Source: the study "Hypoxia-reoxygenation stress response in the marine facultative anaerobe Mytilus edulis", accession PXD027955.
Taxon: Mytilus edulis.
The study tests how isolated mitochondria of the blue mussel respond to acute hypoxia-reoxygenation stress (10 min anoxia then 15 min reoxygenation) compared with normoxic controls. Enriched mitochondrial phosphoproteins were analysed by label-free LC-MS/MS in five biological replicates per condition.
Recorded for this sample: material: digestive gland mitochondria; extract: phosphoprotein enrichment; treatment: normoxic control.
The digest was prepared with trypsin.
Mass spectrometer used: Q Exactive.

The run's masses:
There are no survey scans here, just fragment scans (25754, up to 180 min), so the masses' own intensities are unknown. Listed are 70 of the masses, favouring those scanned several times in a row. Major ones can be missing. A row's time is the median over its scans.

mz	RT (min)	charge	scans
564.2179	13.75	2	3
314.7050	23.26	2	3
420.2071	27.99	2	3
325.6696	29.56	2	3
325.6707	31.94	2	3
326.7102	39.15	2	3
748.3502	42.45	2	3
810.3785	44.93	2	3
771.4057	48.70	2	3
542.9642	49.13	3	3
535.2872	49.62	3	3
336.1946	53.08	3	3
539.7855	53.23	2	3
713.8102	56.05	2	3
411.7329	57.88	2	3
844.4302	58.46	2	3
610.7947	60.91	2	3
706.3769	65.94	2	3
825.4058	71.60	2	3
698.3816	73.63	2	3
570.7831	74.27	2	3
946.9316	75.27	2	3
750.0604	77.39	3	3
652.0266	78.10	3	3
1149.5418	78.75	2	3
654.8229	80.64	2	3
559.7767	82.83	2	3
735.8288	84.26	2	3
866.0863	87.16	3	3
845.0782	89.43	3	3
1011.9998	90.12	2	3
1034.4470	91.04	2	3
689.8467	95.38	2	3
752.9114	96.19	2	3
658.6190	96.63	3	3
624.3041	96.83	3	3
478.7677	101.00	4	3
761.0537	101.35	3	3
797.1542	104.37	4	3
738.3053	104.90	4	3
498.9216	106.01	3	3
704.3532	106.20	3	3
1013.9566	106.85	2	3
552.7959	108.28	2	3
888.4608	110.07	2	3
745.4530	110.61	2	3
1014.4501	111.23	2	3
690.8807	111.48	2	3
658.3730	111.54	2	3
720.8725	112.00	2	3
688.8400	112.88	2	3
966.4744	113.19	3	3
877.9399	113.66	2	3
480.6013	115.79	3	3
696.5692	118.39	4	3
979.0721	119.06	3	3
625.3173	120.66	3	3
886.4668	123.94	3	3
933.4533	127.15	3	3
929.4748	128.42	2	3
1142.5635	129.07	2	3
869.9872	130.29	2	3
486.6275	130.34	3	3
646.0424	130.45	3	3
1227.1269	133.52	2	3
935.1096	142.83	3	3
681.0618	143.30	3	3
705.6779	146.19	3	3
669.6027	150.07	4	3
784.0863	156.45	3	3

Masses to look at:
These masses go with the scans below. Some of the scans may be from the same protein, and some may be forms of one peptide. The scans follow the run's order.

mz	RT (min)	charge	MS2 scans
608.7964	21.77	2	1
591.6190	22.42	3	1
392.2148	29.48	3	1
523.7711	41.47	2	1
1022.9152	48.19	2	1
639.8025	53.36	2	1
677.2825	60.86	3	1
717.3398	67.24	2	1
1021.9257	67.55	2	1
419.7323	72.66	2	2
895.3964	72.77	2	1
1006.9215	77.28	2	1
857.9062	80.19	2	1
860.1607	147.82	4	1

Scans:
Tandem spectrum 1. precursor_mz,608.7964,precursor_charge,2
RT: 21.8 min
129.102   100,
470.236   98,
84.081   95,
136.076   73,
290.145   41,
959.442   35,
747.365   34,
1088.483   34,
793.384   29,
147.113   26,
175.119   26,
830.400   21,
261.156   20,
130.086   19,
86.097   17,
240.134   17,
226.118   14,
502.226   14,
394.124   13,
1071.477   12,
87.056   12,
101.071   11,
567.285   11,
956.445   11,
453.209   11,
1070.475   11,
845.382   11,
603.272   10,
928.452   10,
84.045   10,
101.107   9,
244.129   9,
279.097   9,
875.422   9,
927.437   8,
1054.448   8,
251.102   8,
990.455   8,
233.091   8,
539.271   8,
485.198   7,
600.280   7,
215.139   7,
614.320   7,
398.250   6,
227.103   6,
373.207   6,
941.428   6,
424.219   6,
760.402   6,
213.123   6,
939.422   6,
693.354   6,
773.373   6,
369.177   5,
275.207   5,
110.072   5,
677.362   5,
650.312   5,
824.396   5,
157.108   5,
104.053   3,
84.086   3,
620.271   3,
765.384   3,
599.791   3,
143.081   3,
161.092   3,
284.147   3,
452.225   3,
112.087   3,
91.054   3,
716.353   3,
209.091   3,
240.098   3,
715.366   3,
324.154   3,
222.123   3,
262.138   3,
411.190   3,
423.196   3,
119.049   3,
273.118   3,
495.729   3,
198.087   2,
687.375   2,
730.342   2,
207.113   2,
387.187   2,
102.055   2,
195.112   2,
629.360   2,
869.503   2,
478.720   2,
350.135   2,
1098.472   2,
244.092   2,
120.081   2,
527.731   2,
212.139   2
Matched peaks: y1 = 175.119, y2 = 290.145, y4 = 502.226, y5 = 603.272, y6 = 716.353, y7 = 773.373, y8 = 830.400, y9 = 959.442, y10 = 1088.483, b3 = 387.187, b6 = 614.320, b7 = 715.366, b9 = 927.437, y1-H2O = 157.108, y2-NH3 = 273.118, y4-NH3 = 485.198, y9-H2O = 941.428, y10-H2O = 1070.475, b2-H2O = 240.134, b3-H2O = 369.177, a1 = 101.107, precursor-H2O^2+ = 599.791, precursor-NH3^2+ = 600.280, internal EGG = 244.092, E-H2O immonium = 84.045, K-NH3 immonium = 84.081, L/I immonium = 86.097, E immonium = 102.055, R-NH3 immonium = 112.087, y10-H2O isotope = 1071.477
Possible sequences:
  KEEGGLTPDDR - 0.99
From: LLGL (MEDL_1869, A0A8S3PRL2)
Likely co-fragmented peptide: YDDM(ox)AEAMKK/2 at m/z 609.26, with y1 = 147.113, y2 = 275.207, b2 = 279.097, b3 = 394.124, y6 = 677.362, y7 = 824.396, y8 = 939.422, y9 = 1054.448

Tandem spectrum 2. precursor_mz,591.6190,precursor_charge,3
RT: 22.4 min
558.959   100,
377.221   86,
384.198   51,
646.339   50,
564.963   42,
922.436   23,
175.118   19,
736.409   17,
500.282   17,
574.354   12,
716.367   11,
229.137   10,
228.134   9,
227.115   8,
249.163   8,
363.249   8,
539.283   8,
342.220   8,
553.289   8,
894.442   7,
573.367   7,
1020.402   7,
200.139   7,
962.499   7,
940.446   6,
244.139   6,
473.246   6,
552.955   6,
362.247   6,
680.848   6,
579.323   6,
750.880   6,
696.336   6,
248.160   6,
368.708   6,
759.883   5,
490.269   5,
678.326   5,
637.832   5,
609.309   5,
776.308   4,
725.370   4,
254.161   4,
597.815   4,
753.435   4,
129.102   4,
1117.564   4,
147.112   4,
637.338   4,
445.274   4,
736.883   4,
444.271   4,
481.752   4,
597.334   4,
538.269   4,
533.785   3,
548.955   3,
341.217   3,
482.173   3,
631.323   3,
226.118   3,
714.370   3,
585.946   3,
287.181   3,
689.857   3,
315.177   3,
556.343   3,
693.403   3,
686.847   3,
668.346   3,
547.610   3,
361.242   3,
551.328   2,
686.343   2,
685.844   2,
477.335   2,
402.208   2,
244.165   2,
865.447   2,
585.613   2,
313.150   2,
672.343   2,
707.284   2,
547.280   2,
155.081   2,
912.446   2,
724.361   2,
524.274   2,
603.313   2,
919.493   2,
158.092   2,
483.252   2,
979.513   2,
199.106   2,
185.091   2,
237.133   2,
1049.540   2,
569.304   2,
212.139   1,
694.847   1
Matched peaks: y1 = 175.118, y4 = 500.282, y6 = 753.435, y6^2+ = 377.221, y8^2+ = 490.269, y9^2+ = 533.785, y10^2+ = 569.304, y11^2+ = 597.815, y12^2+ = 646.339, b2 = 244.139, b3 = 315.177, b3^2+ = 158.092, b4 = 482.173, b7 = 707.284, b10 = 1020.402, y4-NH3 = 483.252, y6-NH3 = 736.409, y6-NH3^2+ = 368.708, y7-NH3 = 865.447, y8-NH3 = 962.499, y8-NH3^2+ = 481.752, y9-NH3 = 1049.540, y12-H2O^2+ = 637.338, y12-NH3^2+ = 637.832, y13-H3PO4^2+ = 680.848, y14-H3PO4^2+ = 716.367, b2-NH3 = 227.115, b4-H3PO4 = 384.198, b6-H3PO4 = 538.269, b7-H3PO4 = 609.309, b8-H3PO4 = 696.336, b8-H2O = 776.308, b10-H3PO4 = 922.436, b15-H3PO4^2+ = 750.880, a3 = 287.181, precursor-H3PO4^3+ = 558.959, precursor-H2O^3+ = 585.613, precursor-NH3^3+ = 585.946, internal PG = 155.081, internal SP = 185.091, internal PGA = 226.118, internal PR = 254.161, internal PGAS = 313.150, internal PRPVE = 579.323
Possible sequences:
  SRAS(ph)PGASPEPRPVER - 0.99
From: LLGL (MEDL_1869, A0A8S3PRL2)

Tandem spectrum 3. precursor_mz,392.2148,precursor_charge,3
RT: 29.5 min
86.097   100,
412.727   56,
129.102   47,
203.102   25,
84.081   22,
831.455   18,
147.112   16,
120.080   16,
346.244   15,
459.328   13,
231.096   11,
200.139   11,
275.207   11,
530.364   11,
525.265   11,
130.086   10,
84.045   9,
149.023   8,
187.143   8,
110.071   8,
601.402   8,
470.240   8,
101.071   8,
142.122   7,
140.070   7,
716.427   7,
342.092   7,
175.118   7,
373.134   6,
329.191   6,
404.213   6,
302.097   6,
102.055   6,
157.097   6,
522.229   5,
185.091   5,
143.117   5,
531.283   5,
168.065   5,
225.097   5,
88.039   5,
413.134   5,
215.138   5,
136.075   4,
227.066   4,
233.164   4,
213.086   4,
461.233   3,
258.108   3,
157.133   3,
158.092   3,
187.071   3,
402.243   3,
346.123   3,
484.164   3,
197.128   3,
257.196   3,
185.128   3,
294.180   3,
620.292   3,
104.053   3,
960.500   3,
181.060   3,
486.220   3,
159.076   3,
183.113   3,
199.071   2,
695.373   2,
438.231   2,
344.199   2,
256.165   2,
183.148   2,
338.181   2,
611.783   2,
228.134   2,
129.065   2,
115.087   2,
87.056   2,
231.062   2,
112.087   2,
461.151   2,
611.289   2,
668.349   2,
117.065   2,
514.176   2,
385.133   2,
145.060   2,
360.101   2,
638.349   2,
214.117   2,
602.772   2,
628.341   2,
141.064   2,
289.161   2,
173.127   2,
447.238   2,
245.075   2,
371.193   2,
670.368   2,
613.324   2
Matched peaks: y1 = 147.112, y2 = 275.207, y3 = 346.244, y4 = 459.328, y5 = 530.364, y6 = 601.402, y7 = 716.427, y8 = 831.455, y9 = 960.500, b2 = 215.138, y1-H2O = 129.102, y1-NH3 = 130.086, y2-H2O = 257.196, b2-H2O = 197.128, a2 = 187.143, internal AAL = 256.165, internal DAA = 258.108, internal DDA = 302.097, internal EDD-H2O = 342.092, internal TED = 346.123, internal EDD = 360.101, internal DAAL = 371.193, internal DDAA = 373.134, internal TEDD = 461.151, E-H2O immonium = 84.045, K-NH3 immonium = 84.081, L/I immonium = 86.097, D immonium = 88.039, E immonium = 102.055
Possible sequences:
  ITEDDAALAKK - 0.99
From: LLGL (MEDL_1869, A0A8S3PRL2)

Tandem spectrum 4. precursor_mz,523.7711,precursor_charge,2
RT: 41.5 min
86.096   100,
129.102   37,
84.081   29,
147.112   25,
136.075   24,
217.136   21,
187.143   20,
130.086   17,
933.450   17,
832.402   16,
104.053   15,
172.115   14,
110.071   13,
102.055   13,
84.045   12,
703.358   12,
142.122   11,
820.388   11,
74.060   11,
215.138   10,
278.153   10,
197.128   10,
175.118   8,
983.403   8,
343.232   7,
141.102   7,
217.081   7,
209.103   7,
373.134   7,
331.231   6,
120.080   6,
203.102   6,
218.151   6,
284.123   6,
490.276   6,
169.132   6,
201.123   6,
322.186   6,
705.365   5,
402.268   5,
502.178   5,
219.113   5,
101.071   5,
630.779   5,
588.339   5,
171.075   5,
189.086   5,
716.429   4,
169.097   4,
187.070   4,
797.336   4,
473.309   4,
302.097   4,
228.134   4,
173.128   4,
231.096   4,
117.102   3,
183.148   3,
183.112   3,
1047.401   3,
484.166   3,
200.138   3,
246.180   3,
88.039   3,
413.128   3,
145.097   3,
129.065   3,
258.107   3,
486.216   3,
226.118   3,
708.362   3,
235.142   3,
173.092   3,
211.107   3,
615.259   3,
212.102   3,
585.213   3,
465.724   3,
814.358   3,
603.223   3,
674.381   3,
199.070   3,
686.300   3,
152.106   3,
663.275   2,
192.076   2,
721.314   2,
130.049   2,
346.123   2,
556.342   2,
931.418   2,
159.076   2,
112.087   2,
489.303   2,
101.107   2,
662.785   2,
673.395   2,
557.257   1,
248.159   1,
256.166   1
Relative to scan 3, this peptide measures about 128.09 Da lighter. The peaks in common include that scan's b2 and y1. Shifted by that mass: scan 3's y3 to 218.151 (y2 here), y4 to 331.231 (y3 here), y5 to 402.268 (y4 here), y6 to 473.309 (y5 here), y7 to 588.339 (y6 here).
Matched peaks: y1 = 147.112, y2 = 218.151, y3 = 331.231, y4 = 402.268, y5 = 473.309, y6 = 588.339, y7 = 703.358, y8 = 832.402, y9 = 933.450, b2 = 215.138, y1-H2O = 129.102, y1-NH3 = 130.086, y2-H2O = 200.138, y2-NH3 = 201.123, b2-H2O = 197.128, a2 = 187.143, internal AAL = 256.166, internal DAA = 258.107, internal DDA = 302.097, internal TED = 346.123, internal DDAA = 373.134, T immonium = 74.060, E-H2O immonium = 84.045, K-NH3 immonium = 84.081, L/I immonium = 86.096, D immonium = 88.039, K immonium = 101.107, E immonium = 102.055
Possible sequences:
  ITEDDAALAK - 0.99
From: LLGL (MEDL_1869, A0A8S3PRL2)

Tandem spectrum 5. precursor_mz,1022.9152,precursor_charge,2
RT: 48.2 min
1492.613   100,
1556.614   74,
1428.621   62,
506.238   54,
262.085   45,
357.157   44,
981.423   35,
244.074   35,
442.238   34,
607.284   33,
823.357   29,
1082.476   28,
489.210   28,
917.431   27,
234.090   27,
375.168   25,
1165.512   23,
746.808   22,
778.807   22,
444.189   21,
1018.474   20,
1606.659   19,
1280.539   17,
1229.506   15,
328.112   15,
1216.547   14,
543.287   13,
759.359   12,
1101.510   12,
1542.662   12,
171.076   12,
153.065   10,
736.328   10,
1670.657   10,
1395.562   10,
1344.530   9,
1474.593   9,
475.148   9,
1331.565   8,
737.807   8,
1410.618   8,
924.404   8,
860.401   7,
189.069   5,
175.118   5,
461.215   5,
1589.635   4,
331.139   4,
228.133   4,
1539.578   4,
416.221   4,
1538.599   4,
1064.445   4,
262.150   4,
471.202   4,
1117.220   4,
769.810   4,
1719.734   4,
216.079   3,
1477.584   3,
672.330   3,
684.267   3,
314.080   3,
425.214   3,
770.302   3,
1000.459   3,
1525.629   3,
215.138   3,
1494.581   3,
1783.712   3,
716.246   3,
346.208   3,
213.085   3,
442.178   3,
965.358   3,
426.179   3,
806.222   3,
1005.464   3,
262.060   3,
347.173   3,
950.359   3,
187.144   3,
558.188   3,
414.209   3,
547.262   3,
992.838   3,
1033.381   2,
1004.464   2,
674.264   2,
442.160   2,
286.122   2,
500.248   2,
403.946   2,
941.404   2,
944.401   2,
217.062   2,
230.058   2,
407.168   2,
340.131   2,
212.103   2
Matched peaks: y1 = 175.118, y2 = 262.150, y4 = 506.238, y5 = 607.284, y6 = 736.328, y7 = 823.357, y8 = 924.404, y9 = 981.423, y10 = 1082.476, y11 = 1229.506, y12 = 1344.530, y14 = 1556.614, y14^2+ = 778.807, y15 = 1670.657, b2 = 262.085, b3 = 375.168, b4 = 489.210, b14 = 1539.578, y4-CH4SO = 442.238, y5-CH4SO = 543.287, y6-CH4SO = 672.330, y7-CH4SO = 759.359, y8-CH4SO = 860.401, y9-CH4SO = 917.431, y10-CH4SO = 1018.474, y11-CH4SO = 1165.512, y12-CH4SO = 1280.539, y13-CH4SO = 1395.562, y14-CH4SO = 1492.613, y14-H2O = 1538.599, y14-CH4SO^2+ = 746.808, y14-H2O^2+ = 769.810, y14-NH3^2+ = 770.302, y15-CH4SO = 1606.659, y16-CH4SO = 1719.734, b2-H2O = 244.074, b3-H2O = 357.157, b4-H2O = 471.202, b6-NH3 = 684.267, a2 = 234.090, a3 = 347.173, a4 = 461.215, internal TL-CO = 187.144, internal NP = 212.103, internal PD = 213.085, internal TL = 215.138, internal LN = 228.133, internal PDD = 328.112, internal PDDM(ox) = 475.148
Possible sequences:
  C(cam)TLNPDDM(ox)TGTSETPM(ox)SR - 0.99
From: LLGL (MEDL_1869, A0A8S3PRL2)

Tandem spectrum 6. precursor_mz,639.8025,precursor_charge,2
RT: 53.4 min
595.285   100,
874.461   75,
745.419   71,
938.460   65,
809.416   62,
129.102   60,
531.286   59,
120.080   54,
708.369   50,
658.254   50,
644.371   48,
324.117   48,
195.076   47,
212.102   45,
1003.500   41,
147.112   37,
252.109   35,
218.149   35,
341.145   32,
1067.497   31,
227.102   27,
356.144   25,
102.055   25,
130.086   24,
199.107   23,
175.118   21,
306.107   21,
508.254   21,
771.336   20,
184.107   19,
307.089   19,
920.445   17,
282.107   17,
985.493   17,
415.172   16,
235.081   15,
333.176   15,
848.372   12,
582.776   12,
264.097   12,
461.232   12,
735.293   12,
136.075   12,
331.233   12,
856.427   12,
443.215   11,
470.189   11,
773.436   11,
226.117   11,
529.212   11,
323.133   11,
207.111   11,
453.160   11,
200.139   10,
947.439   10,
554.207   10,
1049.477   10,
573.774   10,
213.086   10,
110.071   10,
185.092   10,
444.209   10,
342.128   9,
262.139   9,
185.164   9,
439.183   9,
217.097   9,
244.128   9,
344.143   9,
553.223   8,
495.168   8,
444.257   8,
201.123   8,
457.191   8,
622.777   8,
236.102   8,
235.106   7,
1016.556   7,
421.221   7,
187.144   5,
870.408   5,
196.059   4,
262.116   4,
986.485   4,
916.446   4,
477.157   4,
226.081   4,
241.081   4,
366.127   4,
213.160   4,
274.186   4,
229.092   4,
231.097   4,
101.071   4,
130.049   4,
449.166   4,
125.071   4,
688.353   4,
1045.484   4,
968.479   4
Matched peaks: y1 = 175.118, y2 = 274.186, y3 = 421.221, y4 = 508.254, y5 = 595.285, y6 = 708.369, y7 = 809.416, y8 = 938.460, y9 = 1067.497, y10^2+ = 582.776, b2 = 212.102, b3 = 341.145, b4 = 470.189, y4-CH4SO = 444.257, y5-CH4SO = 531.286, y6-CH4SO = 644.371, y7-CH4SO = 745.419, y8-CH4SO = 874.461, y8-H2O = 920.445, y9-CH4SO = 1003.500, y10-H2O^2+ = 573.774, b2-NH3 = 195.076, b3-H2O = 323.133, b3-NH3 = 324.117, b4-NH3 = 453.160, b5-H2O = 553.223, b5-NH3 = 554.207, a2 = 184.107, internal PEE = 356.144, internal PEET = 457.191, E immonium = 102.055
Possible sequences:
  NPEETISSM(ox)VR - 0.99
From: LLGL (MEDL_1869, A0A8S3PRL2)

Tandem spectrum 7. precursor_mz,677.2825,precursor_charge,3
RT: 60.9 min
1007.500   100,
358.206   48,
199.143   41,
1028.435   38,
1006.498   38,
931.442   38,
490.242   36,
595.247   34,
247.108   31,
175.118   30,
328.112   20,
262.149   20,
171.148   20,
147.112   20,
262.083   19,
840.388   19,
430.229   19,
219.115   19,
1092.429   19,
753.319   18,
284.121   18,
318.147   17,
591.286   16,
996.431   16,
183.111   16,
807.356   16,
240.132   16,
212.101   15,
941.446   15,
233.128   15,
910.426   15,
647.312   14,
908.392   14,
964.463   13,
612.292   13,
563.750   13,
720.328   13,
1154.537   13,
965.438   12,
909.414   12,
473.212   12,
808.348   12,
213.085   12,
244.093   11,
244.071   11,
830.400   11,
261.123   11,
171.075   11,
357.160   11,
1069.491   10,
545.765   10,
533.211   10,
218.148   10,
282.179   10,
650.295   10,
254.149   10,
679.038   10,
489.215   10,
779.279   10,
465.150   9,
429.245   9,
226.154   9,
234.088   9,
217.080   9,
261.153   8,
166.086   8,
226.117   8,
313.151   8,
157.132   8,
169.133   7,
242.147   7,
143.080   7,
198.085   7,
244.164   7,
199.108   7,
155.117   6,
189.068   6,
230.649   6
Matched peaks: y1 = 175.118, y2 = 262.149, y4 = 490.242, y5 = 591.286, y6 = 720.328, y7 = 807.356, y8 = 908.392, y9 = 965.438, b2 = 262.083, b4 = 489.215, y4-NH3 = 473.212, b2-H2O = 244.071, b3-H2O = 357.160, a2 = 234.088
Possible sequences:
  C(cam)TLNPDDM(ox)TGTSETPMSR via the M+1 peak - 0.98
From: LLGL (MEDL_1869, A0A8S3PRL2)

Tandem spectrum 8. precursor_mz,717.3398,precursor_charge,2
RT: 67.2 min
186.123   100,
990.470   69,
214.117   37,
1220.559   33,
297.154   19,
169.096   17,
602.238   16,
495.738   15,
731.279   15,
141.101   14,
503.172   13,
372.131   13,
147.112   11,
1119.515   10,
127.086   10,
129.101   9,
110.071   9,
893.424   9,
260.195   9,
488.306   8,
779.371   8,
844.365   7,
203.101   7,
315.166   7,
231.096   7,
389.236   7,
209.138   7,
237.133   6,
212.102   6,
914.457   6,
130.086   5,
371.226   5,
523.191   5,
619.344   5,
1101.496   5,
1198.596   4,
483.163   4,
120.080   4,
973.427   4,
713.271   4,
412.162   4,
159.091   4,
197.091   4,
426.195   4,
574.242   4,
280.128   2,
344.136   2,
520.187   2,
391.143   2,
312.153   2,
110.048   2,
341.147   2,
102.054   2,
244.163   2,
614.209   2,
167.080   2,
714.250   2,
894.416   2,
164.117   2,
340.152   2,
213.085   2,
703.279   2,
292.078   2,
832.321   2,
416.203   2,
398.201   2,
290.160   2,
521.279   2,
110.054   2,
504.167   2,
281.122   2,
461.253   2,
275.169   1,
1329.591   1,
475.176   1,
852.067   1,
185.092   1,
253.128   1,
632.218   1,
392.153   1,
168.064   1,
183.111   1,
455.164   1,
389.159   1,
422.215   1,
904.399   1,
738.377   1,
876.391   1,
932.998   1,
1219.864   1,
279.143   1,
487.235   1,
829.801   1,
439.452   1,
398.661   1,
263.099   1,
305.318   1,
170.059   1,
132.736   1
Matched peaks: y1 = 147.112, y2 = 260.195, y3 = 389.236, y4 = 488.306, y5 = 619.344, y6 = 779.371, y7 = 893.424, y8 = 990.470, y8^2+ = 495.738, y9 = 1119.515, y10 = 1220.559, b2 = 214.117, b3 = 315.166, y1-H2O = 129.101, y1-NH3 = 130.086, y3-H2O = 371.226, y7-NH3 = 876.391, y9-H2O = 1101.496, b2-NH3 = 197.091, b3-H2O = 297.154, b4-H2O = 426.195, a2 = 186.123, internal TE-CO = 203.101, internal PN = 212.102, internal TE-H2O = 213.085, internal TE = 231.096, internal C(cam)M = 292.078, internal EPN = 341.147, internal PNC(cam) = 372.131, internal C(cam)MV = 391.143, internal PNC(cam)M = 503.172, internal C(cam)MVE = 520.187, internal PNC(cam)MV = 602.238, internal PNC(cam)MVE = 731.279, E immonium = 102.054
Possible sequences:
  NVTEPNC(cam)MVELK - 0.99
From: LLGL (MEDL_1869, A0A8S3PRL2)

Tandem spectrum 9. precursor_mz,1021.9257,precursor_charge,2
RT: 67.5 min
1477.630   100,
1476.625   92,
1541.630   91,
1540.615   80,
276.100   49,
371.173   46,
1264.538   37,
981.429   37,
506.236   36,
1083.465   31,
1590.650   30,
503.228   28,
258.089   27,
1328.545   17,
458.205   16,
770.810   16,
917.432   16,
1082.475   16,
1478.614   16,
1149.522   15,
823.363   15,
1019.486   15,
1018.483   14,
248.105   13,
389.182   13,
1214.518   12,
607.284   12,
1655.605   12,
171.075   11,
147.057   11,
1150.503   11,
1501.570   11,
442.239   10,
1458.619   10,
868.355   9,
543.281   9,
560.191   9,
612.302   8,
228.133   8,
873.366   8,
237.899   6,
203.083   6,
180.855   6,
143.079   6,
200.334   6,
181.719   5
Relative to scan 5, this peptide measures about 1.98 Da lighter. Recurring here: that scan's y4, y5, y7, y9 and y10.
Matched peaks: y4 = 506.236, y5 = 607.284, y7 = 823.363, y9 = 981.429, y10 = 1082.475, y12 = 1328.545, y14 = 1540.615, y14^2+ = 770.810, b2 = 276.100, b3 = 389.182, b4 = 503.228, y4-CH4SO = 442.239, y5-CH4SO = 543.281, y9-CH4SO = 917.432, y12-CH4SO = 1264.538, y14-CH4SO = 1476.625, b2-H2O = 258.089, b3-H2O = 371.173, a1 = 147.057, a2 = 248.105, y14-CH4SO isotope = 1477.630, y14 isotope = 1541.630
Possible sequences:
  C(pam)TLNPDDMTGTSETPM(ox)SR - 0.70
From: LLGL (MEDL_1869, A0A8S3PRL2), if the peptide is right

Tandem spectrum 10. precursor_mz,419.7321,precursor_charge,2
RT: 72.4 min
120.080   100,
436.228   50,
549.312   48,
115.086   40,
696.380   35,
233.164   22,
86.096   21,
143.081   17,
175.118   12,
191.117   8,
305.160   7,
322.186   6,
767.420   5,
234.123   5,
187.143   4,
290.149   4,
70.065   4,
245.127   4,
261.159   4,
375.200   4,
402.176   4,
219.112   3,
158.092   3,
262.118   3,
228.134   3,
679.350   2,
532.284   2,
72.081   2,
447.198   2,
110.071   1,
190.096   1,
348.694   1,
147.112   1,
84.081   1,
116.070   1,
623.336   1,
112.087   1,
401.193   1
Matched peaks: y1 = 175.118, y2 = 322.186, y3 = 436.228, y4 = 549.312, y5 = 696.380, y5^2+ = 348.694, y6 = 767.420, b2 = 143.081, b3 = 290.149, y1-NH3 = 158.092, y2-NH3 = 305.160, y4-NH3 = 532.284, y5-NH3 = 679.350, a2 = 115.086, internal AF-CO = 191.117, internal AF = 219.112, internal IN = 228.134, internal FI-CO = 233.164, internal NF-CO = 234.123, internal FI = 261.159, internal NF = 262.118, internal FIN = 375.200, L/I immonium = 86.096, R-NH3 immonium = 112.087, F immonium = 120.080
Possible sequences:
  AAFINFR - 0.99
From: LLGL (MEDL_1869, A0A8S3PRL2)

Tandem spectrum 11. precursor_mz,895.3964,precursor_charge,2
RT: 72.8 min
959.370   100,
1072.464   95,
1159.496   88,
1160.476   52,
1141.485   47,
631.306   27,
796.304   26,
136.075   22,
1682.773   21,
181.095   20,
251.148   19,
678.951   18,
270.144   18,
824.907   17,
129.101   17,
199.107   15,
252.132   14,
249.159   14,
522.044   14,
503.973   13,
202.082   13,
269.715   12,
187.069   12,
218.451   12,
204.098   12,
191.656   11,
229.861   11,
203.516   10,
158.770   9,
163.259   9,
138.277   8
Matched peaks: y2 = 204.098, y7 = 631.306, b2 = 251.148, b7 = 796.304, b8 = 959.370, b9 = 1072.464, b10 = 1159.496, y2-NH3 = 187.069, b10-H2O = 1141.485, internal PT-H2O = 181.095, internal PT = 199.107, internal SN = 202.082, internal PTA-H2O = 252.132, internal PTA = 270.144, Y immonium = 136.075
Possible sequences:
  LHADDDEYLSPTAASNA - 0.90
From: Innexin (inx, A0A8S3RSZ5)

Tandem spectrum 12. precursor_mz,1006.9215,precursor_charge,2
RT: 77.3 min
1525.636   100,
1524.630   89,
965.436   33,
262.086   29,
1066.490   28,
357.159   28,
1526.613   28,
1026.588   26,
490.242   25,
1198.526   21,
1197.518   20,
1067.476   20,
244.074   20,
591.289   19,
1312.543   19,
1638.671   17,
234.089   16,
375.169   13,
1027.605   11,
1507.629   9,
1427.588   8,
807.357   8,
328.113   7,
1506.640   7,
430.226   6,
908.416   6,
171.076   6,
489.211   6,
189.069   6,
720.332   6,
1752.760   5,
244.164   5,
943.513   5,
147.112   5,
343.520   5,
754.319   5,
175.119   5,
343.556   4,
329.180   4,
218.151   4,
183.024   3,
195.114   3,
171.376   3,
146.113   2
Relative to scan 5, this peptide measures about 31.99 Da lighter. Recurring here: that scan's b2, b3, b4 and y1. Moved by the same mass: that scan's y11 to 1197.518, y12 to 1312.543, y14 to 1524.630, y15 to 1638.671.
Matched peaks: y1 = 175.119, y4 = 490.242, y5 = 591.289, y6 = 720.332, y7 = 807.357, y8 = 908.416, y9 = 965.436, y10 = 1066.490, y11 = 1197.518, y12 = 1312.543, y13 = 1427.588, y14 = 1524.630, y15 = 1638.671, b2 = 262.086, b3 = 375.169, b4 = 489.211, y14-H2O = 1506.640, y14-NH3 = 1507.629, b2-H2O = 244.074, b3-H2O = 357.159, a2 = 234.089, internal PDD = 328.113, internal TLN = 329.180, y11 isotope = 1198.526, y14 isotope = 1525.636
Possible sequences:
  C(cam)TLNPDDMTGTSETPMSR - 0.99
From: LLGL (MEDL_1869, A0A8S3PRL2)

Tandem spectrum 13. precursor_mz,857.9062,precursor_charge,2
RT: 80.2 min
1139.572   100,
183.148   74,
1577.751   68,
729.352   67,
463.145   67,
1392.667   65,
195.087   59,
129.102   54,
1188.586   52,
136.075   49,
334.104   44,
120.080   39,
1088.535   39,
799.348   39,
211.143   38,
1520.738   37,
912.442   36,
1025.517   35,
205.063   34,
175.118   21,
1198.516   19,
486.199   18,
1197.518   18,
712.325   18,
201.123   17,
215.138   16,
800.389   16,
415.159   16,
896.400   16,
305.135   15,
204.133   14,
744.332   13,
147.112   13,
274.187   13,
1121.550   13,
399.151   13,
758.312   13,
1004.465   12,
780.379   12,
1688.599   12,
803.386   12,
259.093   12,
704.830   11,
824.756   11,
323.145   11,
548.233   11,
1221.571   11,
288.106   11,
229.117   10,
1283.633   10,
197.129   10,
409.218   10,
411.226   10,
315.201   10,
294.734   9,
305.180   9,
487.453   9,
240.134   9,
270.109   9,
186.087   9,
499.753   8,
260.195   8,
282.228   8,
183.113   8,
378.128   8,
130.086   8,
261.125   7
Matched peaks: y1 = 175.118, y3 = 409.218, y6 = 712.325, y7 = 799.348, y8 = 912.442, y9 = 1025.517, y10 = 1188.586, y12 = 1392.667, y13 = 1520.738, y14 = 1577.751, b2 = 195.087, b3 = 323.145, b7 = 803.386, y14-H2O^2+ = 780.379, b3-H2O = 305.135, F immonium = 120.080, Y immonium = 136.075
Possible sequences:
  HGQGFYLLSSSEYAR - 0.90
From: LLGL (MEDL_1869, A0A8S3PRL2)

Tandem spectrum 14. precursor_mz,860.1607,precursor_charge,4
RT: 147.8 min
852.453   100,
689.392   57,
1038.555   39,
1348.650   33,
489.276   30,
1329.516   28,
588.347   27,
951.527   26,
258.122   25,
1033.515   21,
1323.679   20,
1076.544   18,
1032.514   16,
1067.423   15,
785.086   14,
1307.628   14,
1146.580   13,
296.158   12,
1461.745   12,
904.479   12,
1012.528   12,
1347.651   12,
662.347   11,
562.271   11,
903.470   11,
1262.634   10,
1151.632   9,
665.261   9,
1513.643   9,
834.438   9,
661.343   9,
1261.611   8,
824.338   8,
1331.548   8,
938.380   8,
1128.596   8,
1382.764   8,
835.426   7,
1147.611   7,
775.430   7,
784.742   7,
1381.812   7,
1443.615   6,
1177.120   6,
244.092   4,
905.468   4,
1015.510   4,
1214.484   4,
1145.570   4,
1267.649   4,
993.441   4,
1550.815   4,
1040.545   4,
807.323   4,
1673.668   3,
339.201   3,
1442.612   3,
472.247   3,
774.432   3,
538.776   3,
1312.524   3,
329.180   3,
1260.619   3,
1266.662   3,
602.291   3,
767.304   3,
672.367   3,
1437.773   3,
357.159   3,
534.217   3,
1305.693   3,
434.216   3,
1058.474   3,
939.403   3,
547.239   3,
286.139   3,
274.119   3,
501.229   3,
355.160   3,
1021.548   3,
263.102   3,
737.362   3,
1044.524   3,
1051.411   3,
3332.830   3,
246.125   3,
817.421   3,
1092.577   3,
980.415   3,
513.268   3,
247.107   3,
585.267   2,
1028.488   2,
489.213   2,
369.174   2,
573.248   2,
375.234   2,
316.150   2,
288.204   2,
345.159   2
Matched peaks: y2 = 288.204, y3 = 375.234, y4 = 489.276, y5 = 588.347, y6 = 689.392, y7 = 852.453, y8 = 951.527, y9 = 1038.555, y10 = 1151.632, y11 = 1266.662, y12 = 1323.679, y12^2+ = 662.347, y14 = 1550.815, y23^2+ = 1307.628, b5 = 547.239, b5^2+ = 274.119, b7 = 824.338, b8 = 938.380, b9 = 1067.423, b9^2+ = 534.217, b10 = 1214.484, b11 = 1329.516, b11^2+ = 665.261, b12 = 1442.612, b13 = 1513.643, b14 = 1673.668, y4-NH3 = 472.247, y6-NH3 = 672.367, y7-H2O = 834.438, y7-NH3 = 835.426, y12-H2O = 1305.693, y15-H2O^2+ = 817.421, b3-NH3 = 286.139, b7-NH3 = 807.323, internal EN = 244.092, internal FD = 263.102, internal DLS = 316.150, internal LTN = 329.180, internal IAC(cam) = 345.159, internal C(cam)LTN = 489.213
Possible sequences:
  SKSDENYNEFDIAC(cam)LTNLGDLSVYTVNSLR - 0.99
From: LLGL (MEDL_1869, A0A8S3PRL2)

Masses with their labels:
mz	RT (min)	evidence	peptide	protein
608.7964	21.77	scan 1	KEEGGLTPDDR	LLGL (A0A8S3PRL2)
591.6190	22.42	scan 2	SRAS(ph)PGASPEPRPVER	LLGL (A0A8S3PRL2)
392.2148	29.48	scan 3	ITEDDAALAKK	LLGL (A0A8S3PRL2)
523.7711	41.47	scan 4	ITEDDAALAK	LLGL (A0A8S3PRL2)
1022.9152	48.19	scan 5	C(cam)TLNPDDM(ox)TGTSETPM(ox)SR	LLGL (A0A8S3PRL2)
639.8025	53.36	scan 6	NPEETISSM(ox)VR	LLGL (A0A8S3PRL2)
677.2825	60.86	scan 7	C(cam)TLNPDDM(ox)TGTSETPMSR via the M+1 peak	LLGL (A0A8S3PRL2)
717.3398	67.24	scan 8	NVTEPNC(cam)MVELK	LLGL (A0A8S3PRL2)
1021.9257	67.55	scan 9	C(pam)TLNPDDMTGTSETPM(ox)SR (uncertain)	LLGL (A0A8S3PRL2), if the peptide is right
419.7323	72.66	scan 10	AAFINFR	LLGL (A0A8S3PRL2)
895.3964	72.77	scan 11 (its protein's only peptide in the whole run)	LHADDDEYLSPTAASNA	inx (rests on one peptide)
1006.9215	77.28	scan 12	C(cam)TLNPDDMTGTSETPMSR	LLGL (A0A8S3PRL2)
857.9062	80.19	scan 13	HGQGFYLLSSSEYAR	LLGL (A0A8S3PRL2)
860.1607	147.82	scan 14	SKSDENYNEFDIAC(cam)LTNLGDLSVYTVNSLR	LLGL (A0A8S3PRL2)

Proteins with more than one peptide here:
- Scans 1, 2, 3, 4, 5, 6, 7, 8, 10, 12, 13 and 14: 10 peptides of LLGL (MEDL_1869, A0A8S3PRL2). These scans cover residues 831-848, 898-913, 919-929, 1061-1097, 1121-1135, 1142-1153, 1179-1189 and 1301-1311 of its 1328 residues. Scan 9 may belong here too.